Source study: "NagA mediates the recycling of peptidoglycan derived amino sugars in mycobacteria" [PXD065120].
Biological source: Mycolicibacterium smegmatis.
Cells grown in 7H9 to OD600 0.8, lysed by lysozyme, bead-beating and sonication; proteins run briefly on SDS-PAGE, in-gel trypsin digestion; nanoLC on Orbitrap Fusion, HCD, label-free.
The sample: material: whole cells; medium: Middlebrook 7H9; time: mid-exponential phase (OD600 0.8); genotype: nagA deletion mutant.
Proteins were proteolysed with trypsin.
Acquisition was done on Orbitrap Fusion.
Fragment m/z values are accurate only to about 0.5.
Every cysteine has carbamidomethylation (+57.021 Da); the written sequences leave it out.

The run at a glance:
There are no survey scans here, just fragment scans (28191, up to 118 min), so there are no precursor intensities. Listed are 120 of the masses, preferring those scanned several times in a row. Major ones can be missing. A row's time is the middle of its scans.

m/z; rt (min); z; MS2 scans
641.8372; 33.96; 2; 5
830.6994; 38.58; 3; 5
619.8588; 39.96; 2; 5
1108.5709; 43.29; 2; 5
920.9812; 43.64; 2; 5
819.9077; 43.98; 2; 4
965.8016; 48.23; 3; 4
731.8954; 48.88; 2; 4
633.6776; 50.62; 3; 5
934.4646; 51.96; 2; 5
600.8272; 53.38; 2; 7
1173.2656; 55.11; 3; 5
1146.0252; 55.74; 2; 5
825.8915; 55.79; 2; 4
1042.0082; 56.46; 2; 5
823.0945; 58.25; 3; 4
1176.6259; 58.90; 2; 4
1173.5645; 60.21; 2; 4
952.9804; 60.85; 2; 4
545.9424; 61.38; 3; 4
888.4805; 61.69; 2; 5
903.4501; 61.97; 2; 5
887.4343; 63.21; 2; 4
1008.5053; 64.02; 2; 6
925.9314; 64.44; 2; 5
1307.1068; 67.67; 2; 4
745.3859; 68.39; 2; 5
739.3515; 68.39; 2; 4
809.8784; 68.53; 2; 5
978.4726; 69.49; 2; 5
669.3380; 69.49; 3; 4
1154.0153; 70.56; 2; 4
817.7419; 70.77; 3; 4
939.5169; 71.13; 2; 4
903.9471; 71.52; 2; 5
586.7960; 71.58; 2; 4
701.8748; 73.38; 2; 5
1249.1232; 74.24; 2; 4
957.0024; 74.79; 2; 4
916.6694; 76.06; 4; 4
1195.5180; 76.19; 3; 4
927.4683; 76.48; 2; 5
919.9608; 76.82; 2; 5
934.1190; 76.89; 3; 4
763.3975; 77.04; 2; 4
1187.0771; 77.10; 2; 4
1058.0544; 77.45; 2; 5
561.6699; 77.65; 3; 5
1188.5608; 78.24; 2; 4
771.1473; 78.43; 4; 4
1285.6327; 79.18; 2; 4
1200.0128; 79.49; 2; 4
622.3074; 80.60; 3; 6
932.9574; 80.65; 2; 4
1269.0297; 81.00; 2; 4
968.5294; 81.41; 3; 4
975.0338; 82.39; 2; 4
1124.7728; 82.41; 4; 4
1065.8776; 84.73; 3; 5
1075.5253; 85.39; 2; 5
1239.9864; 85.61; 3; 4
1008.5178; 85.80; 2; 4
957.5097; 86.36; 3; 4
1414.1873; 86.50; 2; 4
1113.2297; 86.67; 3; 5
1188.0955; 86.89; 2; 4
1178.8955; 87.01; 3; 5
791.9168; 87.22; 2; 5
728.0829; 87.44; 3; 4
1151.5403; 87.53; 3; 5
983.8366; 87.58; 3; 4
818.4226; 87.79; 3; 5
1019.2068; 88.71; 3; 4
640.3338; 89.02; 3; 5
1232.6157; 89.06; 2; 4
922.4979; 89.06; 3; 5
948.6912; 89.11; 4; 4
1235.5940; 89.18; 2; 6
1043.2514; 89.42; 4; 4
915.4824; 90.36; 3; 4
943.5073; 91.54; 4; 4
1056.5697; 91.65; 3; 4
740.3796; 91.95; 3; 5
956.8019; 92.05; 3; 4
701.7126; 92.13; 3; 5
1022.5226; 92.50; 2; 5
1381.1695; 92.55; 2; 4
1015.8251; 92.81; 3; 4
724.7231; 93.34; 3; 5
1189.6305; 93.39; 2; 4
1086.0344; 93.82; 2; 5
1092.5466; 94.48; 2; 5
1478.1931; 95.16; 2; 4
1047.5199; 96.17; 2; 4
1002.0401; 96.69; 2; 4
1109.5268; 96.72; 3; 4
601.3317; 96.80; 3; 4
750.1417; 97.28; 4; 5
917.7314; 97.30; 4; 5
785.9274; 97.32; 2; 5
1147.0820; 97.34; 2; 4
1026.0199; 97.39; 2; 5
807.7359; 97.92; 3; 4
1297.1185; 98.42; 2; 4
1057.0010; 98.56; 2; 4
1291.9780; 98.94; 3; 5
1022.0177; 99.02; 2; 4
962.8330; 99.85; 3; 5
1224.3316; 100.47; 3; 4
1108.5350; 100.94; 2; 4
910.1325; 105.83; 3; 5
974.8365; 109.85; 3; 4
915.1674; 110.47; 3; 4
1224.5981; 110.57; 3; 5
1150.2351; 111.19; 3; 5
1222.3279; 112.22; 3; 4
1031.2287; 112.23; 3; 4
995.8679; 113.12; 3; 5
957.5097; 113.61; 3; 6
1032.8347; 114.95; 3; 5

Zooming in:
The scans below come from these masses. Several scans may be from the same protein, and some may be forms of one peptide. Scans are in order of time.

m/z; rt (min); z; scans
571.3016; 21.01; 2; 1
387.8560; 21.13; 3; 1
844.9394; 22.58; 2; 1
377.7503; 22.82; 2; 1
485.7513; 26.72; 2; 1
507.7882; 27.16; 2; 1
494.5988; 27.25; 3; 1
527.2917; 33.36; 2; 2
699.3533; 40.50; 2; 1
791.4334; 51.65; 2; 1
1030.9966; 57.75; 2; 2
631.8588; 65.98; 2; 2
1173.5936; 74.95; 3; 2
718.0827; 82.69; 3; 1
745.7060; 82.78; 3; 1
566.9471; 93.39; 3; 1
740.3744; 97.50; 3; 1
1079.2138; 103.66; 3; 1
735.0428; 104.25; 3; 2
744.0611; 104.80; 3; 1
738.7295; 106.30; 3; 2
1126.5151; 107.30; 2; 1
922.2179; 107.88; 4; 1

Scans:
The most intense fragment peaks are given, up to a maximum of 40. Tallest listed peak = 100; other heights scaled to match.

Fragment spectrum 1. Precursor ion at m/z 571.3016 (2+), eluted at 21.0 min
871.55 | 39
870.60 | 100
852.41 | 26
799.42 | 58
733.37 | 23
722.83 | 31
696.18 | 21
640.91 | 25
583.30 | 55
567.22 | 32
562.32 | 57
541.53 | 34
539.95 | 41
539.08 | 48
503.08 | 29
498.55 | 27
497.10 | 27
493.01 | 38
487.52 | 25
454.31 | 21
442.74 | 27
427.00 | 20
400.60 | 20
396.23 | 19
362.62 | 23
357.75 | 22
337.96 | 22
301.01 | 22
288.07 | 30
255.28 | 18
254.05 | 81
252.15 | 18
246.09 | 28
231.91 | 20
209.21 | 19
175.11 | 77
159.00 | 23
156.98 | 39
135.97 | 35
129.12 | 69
Top hit: GTIATDHTVAR (very strong, 99%)
From: isocitrate lyase (aceA, A0QYL9)
Ion assignments:
159.00: b2
175.11: y1
246.09: y2
254.05: b3-H2O
562.32: precursor-H2O^2
583.30: y5
696.18: b7
799.42: y7
852.41: y8-H2O
870.60: y8
871.55: y8 M+1

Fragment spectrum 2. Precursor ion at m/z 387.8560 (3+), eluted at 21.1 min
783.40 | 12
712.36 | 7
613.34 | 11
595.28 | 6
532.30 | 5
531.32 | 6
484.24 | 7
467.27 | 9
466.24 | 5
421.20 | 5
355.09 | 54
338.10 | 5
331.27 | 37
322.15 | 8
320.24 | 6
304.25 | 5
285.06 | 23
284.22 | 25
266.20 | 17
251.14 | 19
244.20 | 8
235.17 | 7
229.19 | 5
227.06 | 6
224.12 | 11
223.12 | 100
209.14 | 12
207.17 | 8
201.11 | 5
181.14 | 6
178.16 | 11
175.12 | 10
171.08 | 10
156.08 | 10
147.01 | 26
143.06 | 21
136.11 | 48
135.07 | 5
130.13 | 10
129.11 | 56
Top hit: GASYAVEEAHK (very strong, 99%)
From: 5,10-methylenetetrahydrofolate reductase (MSMEG_6596, A0R6M0)
Ion assignments:
129.11: b2
136.11: immonium Y
143.06: y2^2
147.01: y1
178.16: y3^2
266.20: y2-H2O or b6-H2O^2
284.22: y2
338.10: y3-NH3
355.09: y3
466.24: y4-H2O
467.27: y4-NH3
484.24: y4
531.32: b6-H2O
595.28: y5-H2O
613.34: y5
712.36: y6
783.40: y7

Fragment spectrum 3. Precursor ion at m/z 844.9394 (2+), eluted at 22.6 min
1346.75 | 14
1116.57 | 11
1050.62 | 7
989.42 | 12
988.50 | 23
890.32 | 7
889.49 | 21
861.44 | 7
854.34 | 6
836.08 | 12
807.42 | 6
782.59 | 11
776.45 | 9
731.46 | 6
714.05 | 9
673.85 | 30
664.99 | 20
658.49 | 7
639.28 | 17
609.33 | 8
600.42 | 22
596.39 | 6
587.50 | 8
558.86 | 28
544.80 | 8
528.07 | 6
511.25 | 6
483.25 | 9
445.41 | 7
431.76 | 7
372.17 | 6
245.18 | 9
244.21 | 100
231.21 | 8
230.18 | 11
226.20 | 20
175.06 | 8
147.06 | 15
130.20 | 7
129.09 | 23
Top hit: GSTQHQHLVQTEVPK (very strong, 99%)
From: isocitrate lyase (aceA, A0QYL9)
Ion assignments:
129.09: y1-H2O
147.06: y1
226.20: y2-H2O
244.21: y2
445.41: b8^2
483.25: a5
511.25: b5
558.86: b10^2
609.33: b11^2
639.28: b6
658.49: y11^2
664.99: b12-H2O^2
673.85: b12^2
776.45: b7
807.42: y14-H2O^2
836.08: precursor-H2O^2
861.44: a8
889.49: b8
890.32: b8 M+1
988.50: b9
989.42: b9 M+1
1050.62: y9
1116.57: b10
1346.75: b12

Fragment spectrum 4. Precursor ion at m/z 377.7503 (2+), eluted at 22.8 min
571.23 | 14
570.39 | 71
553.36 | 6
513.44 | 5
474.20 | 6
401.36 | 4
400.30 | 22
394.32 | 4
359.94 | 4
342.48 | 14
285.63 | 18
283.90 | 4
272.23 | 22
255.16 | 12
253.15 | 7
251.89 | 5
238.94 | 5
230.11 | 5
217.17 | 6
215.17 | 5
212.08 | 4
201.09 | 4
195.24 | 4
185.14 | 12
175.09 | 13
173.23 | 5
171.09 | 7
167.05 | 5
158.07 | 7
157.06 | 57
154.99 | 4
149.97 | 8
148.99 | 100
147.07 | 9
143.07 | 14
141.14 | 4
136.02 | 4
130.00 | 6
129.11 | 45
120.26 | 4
Top hit: ALGLKPR (very strong, 99%)
From: Acetyl-CoA acetyltransferase FadA5 (fadA5, I7FTS0)
Ion assignments:
157.06: a2
167.05: b2-H2O
175.09: y1
185.14: b2
255.16: y2-NH3
272.23: y2
285.63: y5^2
342.48: y6^2
400.30: y3
401.36: y3 M+1
513.44: y4
553.36: y5-NH3
570.39: y5
571.23: y5 M+1

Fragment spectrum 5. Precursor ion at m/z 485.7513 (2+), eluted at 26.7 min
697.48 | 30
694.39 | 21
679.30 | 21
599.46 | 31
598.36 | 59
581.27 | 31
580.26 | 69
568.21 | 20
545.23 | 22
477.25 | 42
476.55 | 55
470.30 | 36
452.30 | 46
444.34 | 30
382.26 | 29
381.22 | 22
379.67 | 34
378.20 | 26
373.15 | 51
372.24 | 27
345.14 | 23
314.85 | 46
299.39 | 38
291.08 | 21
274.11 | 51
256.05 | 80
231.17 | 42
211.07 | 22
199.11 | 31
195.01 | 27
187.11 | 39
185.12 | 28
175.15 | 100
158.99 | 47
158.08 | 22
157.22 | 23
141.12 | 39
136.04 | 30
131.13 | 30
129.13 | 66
Top hit: IGDSGPATPR (strong, 90%)
From: von Willebrand factor, type A (MSMEI_3556, I7GBT4)
Ion assignments:
157.22: y1-H2O
175.15: y1
345.14: a4
373.15: b4 or y3
444.34: y4
476.55: precursor-H2O^2
580.26: b7-H2O
581.27: b7-H2O M+1
598.36: y6
599.46: y6 M+1

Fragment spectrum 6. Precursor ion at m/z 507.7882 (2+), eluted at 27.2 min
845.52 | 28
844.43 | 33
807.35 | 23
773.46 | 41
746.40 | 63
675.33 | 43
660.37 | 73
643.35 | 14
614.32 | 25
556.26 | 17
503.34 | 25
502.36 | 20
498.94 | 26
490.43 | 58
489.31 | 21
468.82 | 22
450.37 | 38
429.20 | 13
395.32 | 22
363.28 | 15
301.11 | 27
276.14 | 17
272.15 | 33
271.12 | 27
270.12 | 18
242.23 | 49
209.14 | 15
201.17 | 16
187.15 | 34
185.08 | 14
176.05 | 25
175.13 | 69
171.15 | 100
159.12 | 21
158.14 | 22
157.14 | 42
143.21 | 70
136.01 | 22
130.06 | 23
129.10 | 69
Top hit: VAAIGTGNVGR (very strong, 99%)
From: Uncharacterized protein (MSMEG_5586, A0R3T2)
Ion assignments:
143.21: a2
157.14: y1-H2O
171.15: b2
175.13: y1
242.23: b3
498.94: precursor-H2O^2
502.36: y5
643.35: y7-NH3
660.37: y7
773.46: y8
844.43: y9

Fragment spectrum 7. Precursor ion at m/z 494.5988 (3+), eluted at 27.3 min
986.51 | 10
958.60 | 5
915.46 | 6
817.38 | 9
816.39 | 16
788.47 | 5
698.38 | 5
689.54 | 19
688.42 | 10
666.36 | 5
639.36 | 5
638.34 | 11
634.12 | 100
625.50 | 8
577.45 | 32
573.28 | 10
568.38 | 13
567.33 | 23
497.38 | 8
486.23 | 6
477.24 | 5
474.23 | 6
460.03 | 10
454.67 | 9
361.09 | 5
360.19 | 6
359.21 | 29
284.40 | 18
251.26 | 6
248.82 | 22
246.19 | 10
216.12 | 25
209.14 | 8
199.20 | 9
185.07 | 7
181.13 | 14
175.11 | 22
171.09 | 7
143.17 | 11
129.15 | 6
Top hit: SQISRDEVAHLAR (very strong, 99%)
From: Aspartyl/glutamyl-tRNA(Asn/Gln) amidotransferase subunit C (gatC, A0QUW9)
Ion assignments:
175.11: y1
216.12: b2
246.19: y2
248.82: y4^2
284.40: y5^2
359.21: y3
360.19: y3 M+1
567.33: y5
577.45: y10^2
634.12: y11^2
666.36: y6
698.38: y12^2
816.39: b7
817.38: b7 M+1
915.46: b8
986.51: b9

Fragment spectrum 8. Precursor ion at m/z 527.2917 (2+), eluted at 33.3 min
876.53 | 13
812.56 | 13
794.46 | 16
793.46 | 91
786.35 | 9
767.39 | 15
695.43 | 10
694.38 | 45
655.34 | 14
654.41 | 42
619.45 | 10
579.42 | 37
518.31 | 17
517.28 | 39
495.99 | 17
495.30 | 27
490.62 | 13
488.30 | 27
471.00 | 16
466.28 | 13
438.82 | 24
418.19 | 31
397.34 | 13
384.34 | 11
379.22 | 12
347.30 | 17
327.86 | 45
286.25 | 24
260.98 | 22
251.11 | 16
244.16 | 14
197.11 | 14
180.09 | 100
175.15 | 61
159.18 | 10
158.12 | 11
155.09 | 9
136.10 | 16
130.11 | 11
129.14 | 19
Top hit: LM(+15.99)VDLYKR (very strong, 99%)
From: 5,10-methylenetetrahydrofolate reductase (MSMEG_6596, A0R6M0)
Ion assignments:
136.10: immonium Y
158.12: y1-NH3
175.15: y1
286.25: y2-NH3
397.34: y6^2
466.28: y3
471.00: y7^2
579.42: y4
694.38: y5
695.43: y5 M+1
793.46: y6
794.46: y6 M+1

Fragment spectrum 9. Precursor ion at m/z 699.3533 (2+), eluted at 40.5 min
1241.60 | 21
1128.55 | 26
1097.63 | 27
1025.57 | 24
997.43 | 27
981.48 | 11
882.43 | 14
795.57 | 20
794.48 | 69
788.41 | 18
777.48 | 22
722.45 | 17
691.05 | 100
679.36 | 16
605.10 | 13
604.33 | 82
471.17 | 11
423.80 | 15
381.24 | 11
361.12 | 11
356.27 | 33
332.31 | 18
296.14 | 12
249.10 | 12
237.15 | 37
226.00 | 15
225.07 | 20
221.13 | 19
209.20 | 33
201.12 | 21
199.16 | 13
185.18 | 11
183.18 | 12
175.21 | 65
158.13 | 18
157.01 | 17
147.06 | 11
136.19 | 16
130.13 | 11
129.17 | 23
Top hit: RLFVYDCAPTR (very strong, 99%)
From: Peptide deformylase (def, A0QQP8)
Ion assignments:
129.17: a1
136.19: immonium Y
158.13: y1-NH3
175.21: y1
356.27: y3-NH3
604.33: y5
679.36: b5
777.48: b6-NH3
794.48: b6
795.57: b6 M+1
882.43: y7
981.48: y8
1025.57: b8
1128.55: y9
1241.60: y10

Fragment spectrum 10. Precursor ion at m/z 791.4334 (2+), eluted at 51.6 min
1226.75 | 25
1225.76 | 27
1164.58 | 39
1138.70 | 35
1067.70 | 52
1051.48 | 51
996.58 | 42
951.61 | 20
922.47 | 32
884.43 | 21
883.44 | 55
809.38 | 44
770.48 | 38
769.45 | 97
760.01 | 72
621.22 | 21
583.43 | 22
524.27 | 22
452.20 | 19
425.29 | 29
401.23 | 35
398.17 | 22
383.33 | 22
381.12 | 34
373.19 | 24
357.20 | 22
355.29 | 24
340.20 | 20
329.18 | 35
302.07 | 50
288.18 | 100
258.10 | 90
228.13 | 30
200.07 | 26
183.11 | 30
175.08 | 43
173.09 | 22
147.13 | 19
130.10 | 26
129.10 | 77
Top hit: GAEVSAALNPAQQVVK (very strong, 99%)
From: Signal recognition particle protein (ffh, A0QV32)
Ion assignments:
129.10: b2
147.13: y1
228.13: y2-H2O
258.10: b3
329.18: a4
340.20: b4-NH3
357.20: b4
583.43: y5-H2O
769.45: y7
770.48: y7 M+1
883.44: y8
884.43: y8 M+1
996.58: y9
1067.70: y10
1138.70: y11
1225.76: y12
1226.75: y12 M+1

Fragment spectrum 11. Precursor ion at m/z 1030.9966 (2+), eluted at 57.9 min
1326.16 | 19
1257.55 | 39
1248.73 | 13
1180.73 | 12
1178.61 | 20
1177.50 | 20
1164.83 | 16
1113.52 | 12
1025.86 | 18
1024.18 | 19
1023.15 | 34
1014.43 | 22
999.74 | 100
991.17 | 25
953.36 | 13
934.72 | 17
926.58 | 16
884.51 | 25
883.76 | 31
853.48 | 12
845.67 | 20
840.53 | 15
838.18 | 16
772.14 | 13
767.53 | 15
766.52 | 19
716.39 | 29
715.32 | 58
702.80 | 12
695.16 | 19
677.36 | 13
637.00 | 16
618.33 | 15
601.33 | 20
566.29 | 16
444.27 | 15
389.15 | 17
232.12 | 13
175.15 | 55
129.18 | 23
Top hit: M(+15.99)LQHETGHLDGFLYLDR (strong, 90%)
From: Peptide deformylase (def, A0QQP8)
Ion assignments:
175.15: y1
389.15: b3
566.29: y4
618.33: b11^2
883.76: y7
1178.61: b10
1248.73: y10

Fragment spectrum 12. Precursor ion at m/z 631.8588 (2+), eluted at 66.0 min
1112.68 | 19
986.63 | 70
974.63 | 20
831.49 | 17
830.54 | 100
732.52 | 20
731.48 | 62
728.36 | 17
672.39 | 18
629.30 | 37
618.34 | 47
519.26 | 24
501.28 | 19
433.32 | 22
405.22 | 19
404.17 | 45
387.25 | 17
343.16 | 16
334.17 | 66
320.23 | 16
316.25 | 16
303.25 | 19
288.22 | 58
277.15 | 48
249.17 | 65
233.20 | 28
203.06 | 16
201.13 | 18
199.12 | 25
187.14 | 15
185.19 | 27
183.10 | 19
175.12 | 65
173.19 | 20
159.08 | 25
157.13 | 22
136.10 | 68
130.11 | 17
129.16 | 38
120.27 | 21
Top hit: LYGVVIVDTAGR (very strong, 99%)
From: Signal recognition particle protein (ffh, A0QV32)
Ion assignments:
136.10: immonium Y
157.13: y1-H2O
175.12: y1
249.17: a2
277.15: b2
303.25: y3
316.25: b3-H2O
334.17: b3
387.25: y4-NH3
404.17: y4
433.32: b4
501.28: y5-H2O
519.26: y5
618.34: y6
731.48: y7
732.52: y7 M+1
830.54: y8
831.49: y8 M+1
986.63: y10

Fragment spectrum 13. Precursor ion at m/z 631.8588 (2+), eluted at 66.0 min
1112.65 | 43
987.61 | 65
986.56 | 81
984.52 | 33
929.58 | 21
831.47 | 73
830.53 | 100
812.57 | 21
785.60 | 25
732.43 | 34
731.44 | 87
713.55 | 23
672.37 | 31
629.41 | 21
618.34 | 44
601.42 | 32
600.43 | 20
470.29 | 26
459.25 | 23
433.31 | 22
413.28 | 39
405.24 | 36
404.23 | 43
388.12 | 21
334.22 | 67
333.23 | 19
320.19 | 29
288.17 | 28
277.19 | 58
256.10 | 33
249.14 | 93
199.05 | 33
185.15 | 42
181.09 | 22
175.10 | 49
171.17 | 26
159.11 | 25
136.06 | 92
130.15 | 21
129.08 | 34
The same precursor as scan 12 and at about the same time. Shared peaks include that scan's b3, b4, y1, y4, y6, y7, y8 and y10.
Top hit: LYGVVIVDTAGR (very strong, 99%)
From: Signal recognition particle protein (ffh, A0QV32)
Ion assignments:
136.06: immonium Y
175.10: y1
249.14: a2
277.19: b2
334.22: b3
404.23: y4
433.31: b4
600.43: y6-H2O
618.34: y6
731.44: y7
732.43: y7 M+1
812.57: y8-H2O
830.53: y8
929.58: y9
986.56: y10
987.61: y10 M+1

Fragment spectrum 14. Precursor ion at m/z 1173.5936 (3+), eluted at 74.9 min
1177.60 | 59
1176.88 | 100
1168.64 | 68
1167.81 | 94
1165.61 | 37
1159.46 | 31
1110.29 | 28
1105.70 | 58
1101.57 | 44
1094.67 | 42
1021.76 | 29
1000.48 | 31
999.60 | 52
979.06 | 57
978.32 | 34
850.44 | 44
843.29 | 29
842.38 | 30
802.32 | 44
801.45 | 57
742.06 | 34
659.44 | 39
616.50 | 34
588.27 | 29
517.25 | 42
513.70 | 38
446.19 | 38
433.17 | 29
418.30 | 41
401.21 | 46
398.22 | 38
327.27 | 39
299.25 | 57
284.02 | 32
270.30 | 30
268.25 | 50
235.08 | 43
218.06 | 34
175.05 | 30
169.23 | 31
Top hit: AGVAVFAPHPGTAPGAHETEGAGPGDPVAVAAAGLAEAK (strong, 90%)
From: Signal recognition particle protein (ffh, A0QV32)
Ion assignments:
218.06: y2
299.25: b4
398.22: b5
418.30: y4
588.27: y6
616.50: b7
659.44: y7
801.45: y9
850.44: b9 or b28^3
978.32: b21^2
1101.57: b37^3
1105.70: b12
1110.29: b25-H2O^2
1176.88: b26^2

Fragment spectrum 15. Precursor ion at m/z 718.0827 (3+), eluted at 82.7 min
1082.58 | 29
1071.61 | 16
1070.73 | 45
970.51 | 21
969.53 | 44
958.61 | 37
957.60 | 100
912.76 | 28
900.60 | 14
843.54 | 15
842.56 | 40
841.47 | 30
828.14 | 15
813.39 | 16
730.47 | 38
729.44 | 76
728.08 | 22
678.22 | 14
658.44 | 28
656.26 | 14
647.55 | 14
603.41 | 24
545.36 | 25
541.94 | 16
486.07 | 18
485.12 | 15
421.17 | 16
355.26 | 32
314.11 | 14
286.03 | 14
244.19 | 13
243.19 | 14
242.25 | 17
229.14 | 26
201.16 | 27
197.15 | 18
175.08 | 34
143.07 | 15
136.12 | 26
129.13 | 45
Top hit: KLIGGQEDQLIDIALEIKR (very strong, 99%)
From: 4-hydroxy-2-oxovalerate aldolase 2 (bphI-2, A0R4S6)
Ion assignments:
175.08: y1
242.25: b2
355.26: b3
421.17: b8^2
485.12: b9^2
541.94: b10^2
545.36: y4
647.55: y11-H2O^2 or b12-NH3^2
656.26: b12^2 or y11^2
658.44: y5
729.44: y6
730.47: y6 M+1
841.47: b8
842.56: y7
843.54: y7 M+1
957.60: y8
958.61: y8 M+1
969.53: b9
970.51: b9 M+1
1070.73: y9
1071.61: y9 M+1
1082.58: b10

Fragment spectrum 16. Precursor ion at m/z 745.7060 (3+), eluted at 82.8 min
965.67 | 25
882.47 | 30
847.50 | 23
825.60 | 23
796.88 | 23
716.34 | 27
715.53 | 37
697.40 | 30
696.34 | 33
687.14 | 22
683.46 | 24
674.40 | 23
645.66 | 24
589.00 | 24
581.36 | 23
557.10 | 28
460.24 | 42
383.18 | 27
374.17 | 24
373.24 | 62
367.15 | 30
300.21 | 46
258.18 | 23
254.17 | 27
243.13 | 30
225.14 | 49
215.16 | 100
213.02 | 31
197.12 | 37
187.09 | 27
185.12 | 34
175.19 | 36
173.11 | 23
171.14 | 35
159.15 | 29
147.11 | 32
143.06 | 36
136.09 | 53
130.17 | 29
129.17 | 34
Top hit: ELGLETVGFLM(+15.99)M(+15.99)AHTISPEK (very strong, 99%)
From: 4-hydroxy-2-oxovalerate aldolase 2 (bphI-2, A0R4S6)
Ion assignments:
129.17: y1-H2O
147.11: y1
187.09: y3^2
215.16: a2
225.14: b2-H2O
243.13: b2
258.18: y2-H2O
300.21: b3
373.24: y3
460.24: y4
589.00: y10^2
645.66: y11^2
674.40: y6
796.88: y14^2
847.50: y15^2
882.47: y8

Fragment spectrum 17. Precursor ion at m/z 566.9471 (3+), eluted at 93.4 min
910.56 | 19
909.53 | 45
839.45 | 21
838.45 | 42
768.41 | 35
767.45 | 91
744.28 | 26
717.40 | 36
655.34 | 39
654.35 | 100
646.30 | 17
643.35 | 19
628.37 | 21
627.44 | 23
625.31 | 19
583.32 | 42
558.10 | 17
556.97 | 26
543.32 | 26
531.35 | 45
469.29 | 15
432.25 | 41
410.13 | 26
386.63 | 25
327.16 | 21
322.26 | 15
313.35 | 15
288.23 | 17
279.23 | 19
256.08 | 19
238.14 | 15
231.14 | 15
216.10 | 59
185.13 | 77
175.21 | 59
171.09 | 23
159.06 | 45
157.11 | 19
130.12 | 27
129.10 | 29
Top hit: TNPSAATM(+15.99)AALANFFR (very strong, 99%)
From: Nucleoid-associated protein EspR (MSMEG_6431, A0R656)
Ion assignments:
157.11: y1-H2O or b3^2
175.21: y1
216.10: b2
322.26: y2
469.29: y3
583.32: y4
625.31: b7-H2O
643.35: b7
654.35: y5
655.34: y5 M+1
767.45: y6
768.41: y6 M+1
838.45: y7
839.45: y7 M+1
909.53: y8
910.56: y8 M+1

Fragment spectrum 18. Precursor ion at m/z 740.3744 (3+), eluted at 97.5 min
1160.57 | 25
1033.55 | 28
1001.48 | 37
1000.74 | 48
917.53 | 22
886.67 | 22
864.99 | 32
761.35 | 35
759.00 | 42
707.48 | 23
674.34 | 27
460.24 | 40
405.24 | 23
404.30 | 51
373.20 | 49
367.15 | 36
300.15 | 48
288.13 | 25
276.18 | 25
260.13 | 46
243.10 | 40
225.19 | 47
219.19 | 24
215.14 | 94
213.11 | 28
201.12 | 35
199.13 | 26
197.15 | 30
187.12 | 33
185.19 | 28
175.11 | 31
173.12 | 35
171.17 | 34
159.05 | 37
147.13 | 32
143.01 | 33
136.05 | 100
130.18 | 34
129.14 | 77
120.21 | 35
Compared with scan 16, the neutral mass is about 15.99 Da lighter. Recurring here: scan 16's b2, b3, y1, y3, y3^2, y4 and y6.
Top hit: ELGLETVGFLMM(+15.99)AHTISPEK (weak, 50%) or ELGLETVGFLM(+15.99)MAHTISPEK (very weak, 35%)
From: 4-hydroxy-2-oxovalerate aldolase 2 (bphI-2, A0R4S6)
Ion assignments, assuming the first:
120.21: immonium F
129.14: y1-H2O
147.13: y1
187.12: y3^2
215.14: a2
243.10: b2
276.18: y2
300.15: b3
373.20: y3
460.24: y4
674.34: y6
1160.57: y10

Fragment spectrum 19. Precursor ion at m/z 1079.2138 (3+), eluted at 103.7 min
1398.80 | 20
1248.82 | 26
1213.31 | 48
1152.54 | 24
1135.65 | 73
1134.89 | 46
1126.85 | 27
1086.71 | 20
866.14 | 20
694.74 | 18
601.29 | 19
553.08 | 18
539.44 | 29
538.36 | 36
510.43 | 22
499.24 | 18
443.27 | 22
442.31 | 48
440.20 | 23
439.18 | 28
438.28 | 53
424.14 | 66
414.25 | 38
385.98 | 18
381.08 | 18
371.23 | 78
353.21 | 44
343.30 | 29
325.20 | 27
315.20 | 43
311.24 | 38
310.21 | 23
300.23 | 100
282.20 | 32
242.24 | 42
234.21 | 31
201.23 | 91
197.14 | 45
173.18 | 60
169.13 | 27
Top hit: SIVAALDAAGVPVIEVTHGDGLGGSSFNYGFSK (strong, 90%)
From: 4-hydroxy-2-oxovalerate aldolase 2 (bphI-2, A0R4S6)
Ion assignments:
173.18: a2
201.23: b2
234.21: y2
282.20: b3-H2O
300.23: b3
343.30: a4
353.21: b4-H2O
371.23: b4
381.08: y3
438.28: y4
442.31: b5
601.29: y5
866.14: y17^2
1134.89: y22^2

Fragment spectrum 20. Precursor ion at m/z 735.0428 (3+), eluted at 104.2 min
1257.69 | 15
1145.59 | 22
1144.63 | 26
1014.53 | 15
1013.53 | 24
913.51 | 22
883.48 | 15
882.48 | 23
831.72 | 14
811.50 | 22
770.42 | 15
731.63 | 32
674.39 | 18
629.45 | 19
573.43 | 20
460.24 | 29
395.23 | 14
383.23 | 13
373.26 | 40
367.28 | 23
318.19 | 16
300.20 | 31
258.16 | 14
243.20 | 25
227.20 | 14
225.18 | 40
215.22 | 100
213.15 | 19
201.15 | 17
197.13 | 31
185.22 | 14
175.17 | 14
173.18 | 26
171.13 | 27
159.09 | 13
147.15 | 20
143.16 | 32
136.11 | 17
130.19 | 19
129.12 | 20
Compared with scan 16, the neutral mass is about 31.99 Da lighter. Recurring here: scan 16's b2, b3, y1, y3, y4, y6 and y8. Shifted by that mass, divided by the ion's charge: that scan's y11^2 to 629.45, y15^2 to 831.72.
Top hit: ELGLETVGFLMMAHTISPEK (very strong, 99%)
From: 4-hydroxy-2-oxovalerate aldolase 2 (bphI-2, A0R4S6)
Ion assignments:
129.12: y1-H2O
147.15: y1
215.22: a2
225.18: b2-H2O
243.20: b2
258.16: y2-H2O
300.20: b3
373.26: y3
395.23: b4-H2O
460.24: y4
573.43: y5
629.45: y11^2
674.39: y6
731.63: y13^2
811.50: y7
831.72: y15^2
882.48: y8
883.48: y8 M+1
1013.53: y9
1014.53: y9 M+1
1144.63: y10
1145.59: y10 M+1
1257.69: y11

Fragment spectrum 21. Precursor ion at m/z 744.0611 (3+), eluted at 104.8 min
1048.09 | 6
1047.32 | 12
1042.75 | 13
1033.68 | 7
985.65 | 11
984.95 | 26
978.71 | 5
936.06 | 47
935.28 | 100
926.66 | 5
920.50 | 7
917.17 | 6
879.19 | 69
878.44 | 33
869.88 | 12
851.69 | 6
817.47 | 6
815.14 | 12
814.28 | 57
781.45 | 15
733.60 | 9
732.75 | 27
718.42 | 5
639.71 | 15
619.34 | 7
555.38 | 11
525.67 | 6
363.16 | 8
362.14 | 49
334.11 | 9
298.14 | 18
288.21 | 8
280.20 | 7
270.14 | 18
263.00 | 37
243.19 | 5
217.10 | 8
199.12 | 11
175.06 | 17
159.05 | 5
Top hit: M(+15.99)DVLEYWNIIRPELPGLR (very strong, 99%)
From: 5,10-methylenetetrahydrofolate reductase (MSMEG_6596, A0R6M0)
Ion assignments:
159.05: immonium W
175.06: y1
263.00: b2
270.14: y2-H2O
288.21: y2
334.11: a3
362.14: b3
363.16: b3 M+1
555.38: y5
639.71: y11^2
732.75: y12^2
781.45: y7
814.28: y13^2
878.44: y14^2
920.50: y8-NH3
935.28: y15^2
984.95: y16^2

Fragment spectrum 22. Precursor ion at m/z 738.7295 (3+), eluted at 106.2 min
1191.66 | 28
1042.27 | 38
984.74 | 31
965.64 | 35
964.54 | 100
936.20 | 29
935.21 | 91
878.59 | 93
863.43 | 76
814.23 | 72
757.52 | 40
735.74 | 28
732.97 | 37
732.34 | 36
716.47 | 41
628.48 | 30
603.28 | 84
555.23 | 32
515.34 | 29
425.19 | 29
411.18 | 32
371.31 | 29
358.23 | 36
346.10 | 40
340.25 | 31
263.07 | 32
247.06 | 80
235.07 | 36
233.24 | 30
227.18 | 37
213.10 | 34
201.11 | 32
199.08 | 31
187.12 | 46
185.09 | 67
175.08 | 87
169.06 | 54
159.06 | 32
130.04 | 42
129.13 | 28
Relative to scan 21, this peptide measures about 15.99 Da lighter. Shared peaks include that scan's y1, y5, y12^2, y13^2, y14^2, y15^2 and y16^2. Moved by the same mass: scan 21's b2 to 247.06, b3 to 346.10.
Top hit: MDVLEYWNIIRPELPGLR (very strong, 99%)
From: 5,10-methylenetetrahydrofolate reductase (MSMEG_6596, A0R6M0)
Ion assignments:
159.06: immonium W
175.08: y1
247.06: b2
346.10: b3
425.19: y4-NH3
555.23: y5
732.34: y12^2
814.23: y13^2
878.59: y14^2
935.21: y15^2
984.74: y16^2
1042.27: y17^2

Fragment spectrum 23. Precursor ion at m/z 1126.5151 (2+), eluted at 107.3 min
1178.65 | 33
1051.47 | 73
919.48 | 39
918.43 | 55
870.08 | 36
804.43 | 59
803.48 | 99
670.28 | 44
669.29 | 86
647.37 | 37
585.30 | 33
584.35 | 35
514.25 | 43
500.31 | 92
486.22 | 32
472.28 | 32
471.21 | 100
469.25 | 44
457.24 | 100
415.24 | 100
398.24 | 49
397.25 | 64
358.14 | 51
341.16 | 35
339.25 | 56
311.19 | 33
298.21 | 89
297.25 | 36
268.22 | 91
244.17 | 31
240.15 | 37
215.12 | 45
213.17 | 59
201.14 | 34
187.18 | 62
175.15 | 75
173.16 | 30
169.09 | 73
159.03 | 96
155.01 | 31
Top hit: NGWGVPGLSWM(+15.99)PGEVPDPFGH (strong, 90%)
From: Peptide deformylase (def, A0QQP8)
Ion assignments:
155.01: b2-NH3
159.03: immonium W
213.17: y2
341.16: b3-NH3
358.14: b3
415.24: b4
457.24: y4
514.25: b5
669.29: y6
670.28: y6 M+1
870.08: y16^2
1051.47: y10

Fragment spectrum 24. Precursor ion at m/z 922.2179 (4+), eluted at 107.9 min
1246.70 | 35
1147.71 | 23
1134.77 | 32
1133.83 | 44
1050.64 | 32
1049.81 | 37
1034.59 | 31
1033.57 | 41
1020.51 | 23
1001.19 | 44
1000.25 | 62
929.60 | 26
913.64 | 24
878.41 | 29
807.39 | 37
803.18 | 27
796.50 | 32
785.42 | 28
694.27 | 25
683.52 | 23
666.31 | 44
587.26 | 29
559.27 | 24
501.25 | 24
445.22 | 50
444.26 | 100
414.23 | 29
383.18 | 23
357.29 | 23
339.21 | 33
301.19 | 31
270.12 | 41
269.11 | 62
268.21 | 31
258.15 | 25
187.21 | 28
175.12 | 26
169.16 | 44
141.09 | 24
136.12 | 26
Top hit: VGLINWLIQDPGNPAVAAEQEFVSHLAEQDPAEK (strong, 90%)
From: 5,10-methylenetetrahydrofolate reductase (MSMEG_6596, A0R6M0)
Ion assignments:
258.15: y2-H2O
383.18: b4
444.26: y4
559.27: y5
683.52: b6
796.50: b7
1000.25: y18^2 or y9
1020.51: b9-NH3
1049.81: y19^2
1133.83: y21^2

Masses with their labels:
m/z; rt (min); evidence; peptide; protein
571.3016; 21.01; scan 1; GTIATDHTVAR; aceA
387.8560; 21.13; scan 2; GASYAVEEAHK; 5,10-methylenetetrahydrofolate reductase (A0R6M0)
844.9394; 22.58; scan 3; GSTQHQHLVQTEVPK; aceA
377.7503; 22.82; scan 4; ALGLKPR; fadA5
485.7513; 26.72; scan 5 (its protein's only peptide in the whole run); IGDSGPATPR; von Willebrand factor, type A (I7GBT4) (rests on one peptide)
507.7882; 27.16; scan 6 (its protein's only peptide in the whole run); VAAIGTGNVGR; Uncharacterized protein (A0R3T2) (rests on one peptide)
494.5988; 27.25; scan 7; SQISRDEVAHLAR; gatC
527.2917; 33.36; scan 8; LM(+15.99)VDLYKR; 5,10-methylenetetrahydrofolate reductase (A0R6M0)
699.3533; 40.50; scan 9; RLFVYDCAPTR; def
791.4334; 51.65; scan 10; GAEVSAALNPAQQVVK; ffh
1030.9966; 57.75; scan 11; M(+15.99)LQHETGHLDGFLYLDR; def
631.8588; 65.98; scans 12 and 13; LYGVVIVDTAGR; ffh
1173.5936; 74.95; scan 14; AGVAVFAPHPGTAPGAHETEGAGPGDPVAVAAAGLAEAK; ffh
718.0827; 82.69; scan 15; KLIGGQEDQLIDIALEIKR; bphI-2
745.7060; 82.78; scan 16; ELGLETVGFLM(+15.99)M(+15.99)AHTISPEK; bphI-2
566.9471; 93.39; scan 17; TNPSAATM(+15.99)AALANFFR; Nucleoid-associated protein EspR (A0R656)
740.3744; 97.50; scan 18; ELGLETVGFLMM(+15.99)AHTISPEK (site uncertain); bphI-2
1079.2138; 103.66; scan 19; SIVAALDAAGVPVIEVTHGDGLGGSSFNYGFSK; bphI-2
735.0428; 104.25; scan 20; ELGLETVGFLMMAHTISPEK; bphI-2
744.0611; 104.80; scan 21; M(+15.99)DVLEYWNIIRPELPGLR; 5,10-methylenetetrahydrofolate reductase (A0R6M0)
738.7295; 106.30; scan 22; MDVLEYWNIIRPELPGLR; 5,10-methylenetetrahydrofolate reductase (A0R6M0)
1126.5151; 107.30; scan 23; NGWGVPGLSWM(+15.99)PGEVPDPFGH; def
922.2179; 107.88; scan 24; VGLINWLIQDPGNPAVAAEQEFVSHLAEQDPAEK; 5,10-methylenetetrahydrofolate reductase (A0R6M0)

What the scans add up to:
- Scans 1 and 3: 2 peptides of isocitrate lyase (aceA, A0QYL9). These scans cover residues 51-61 and 594-608 of its 769 residues.
- Scans 2, 8, 21, 22 and 24: 4 peptides of 5,10-methylenetetrahydrofolate reductase (MSMEG_6596, A0R6M0). These scans cover residues 23-33, 70-87, 217-250 and 253-260 of its 302 residues.
- Scans 9, 11 and 23: 3 peptides of Peptide deformylase (def, A0QQP8). These scans cover residues 62-72, 145-161 and 177-197 of its 197 residues.
- Scans 10, 12, 13 and 14: 3 peptides of Signal recognition particle protein (ffh, A0QV32). These scans cover residues 61-76, 154-192 and 195-206 of its 522 residues.
- Scans 15, 16, 18, 19 and 20: 3 peptides of 4-hydroxy-2-oxovalerate aldolase 2 (bphI-2, A0R4S6). These scans cover residues 37-69, 134-153 and 323-341 of its 349 residues.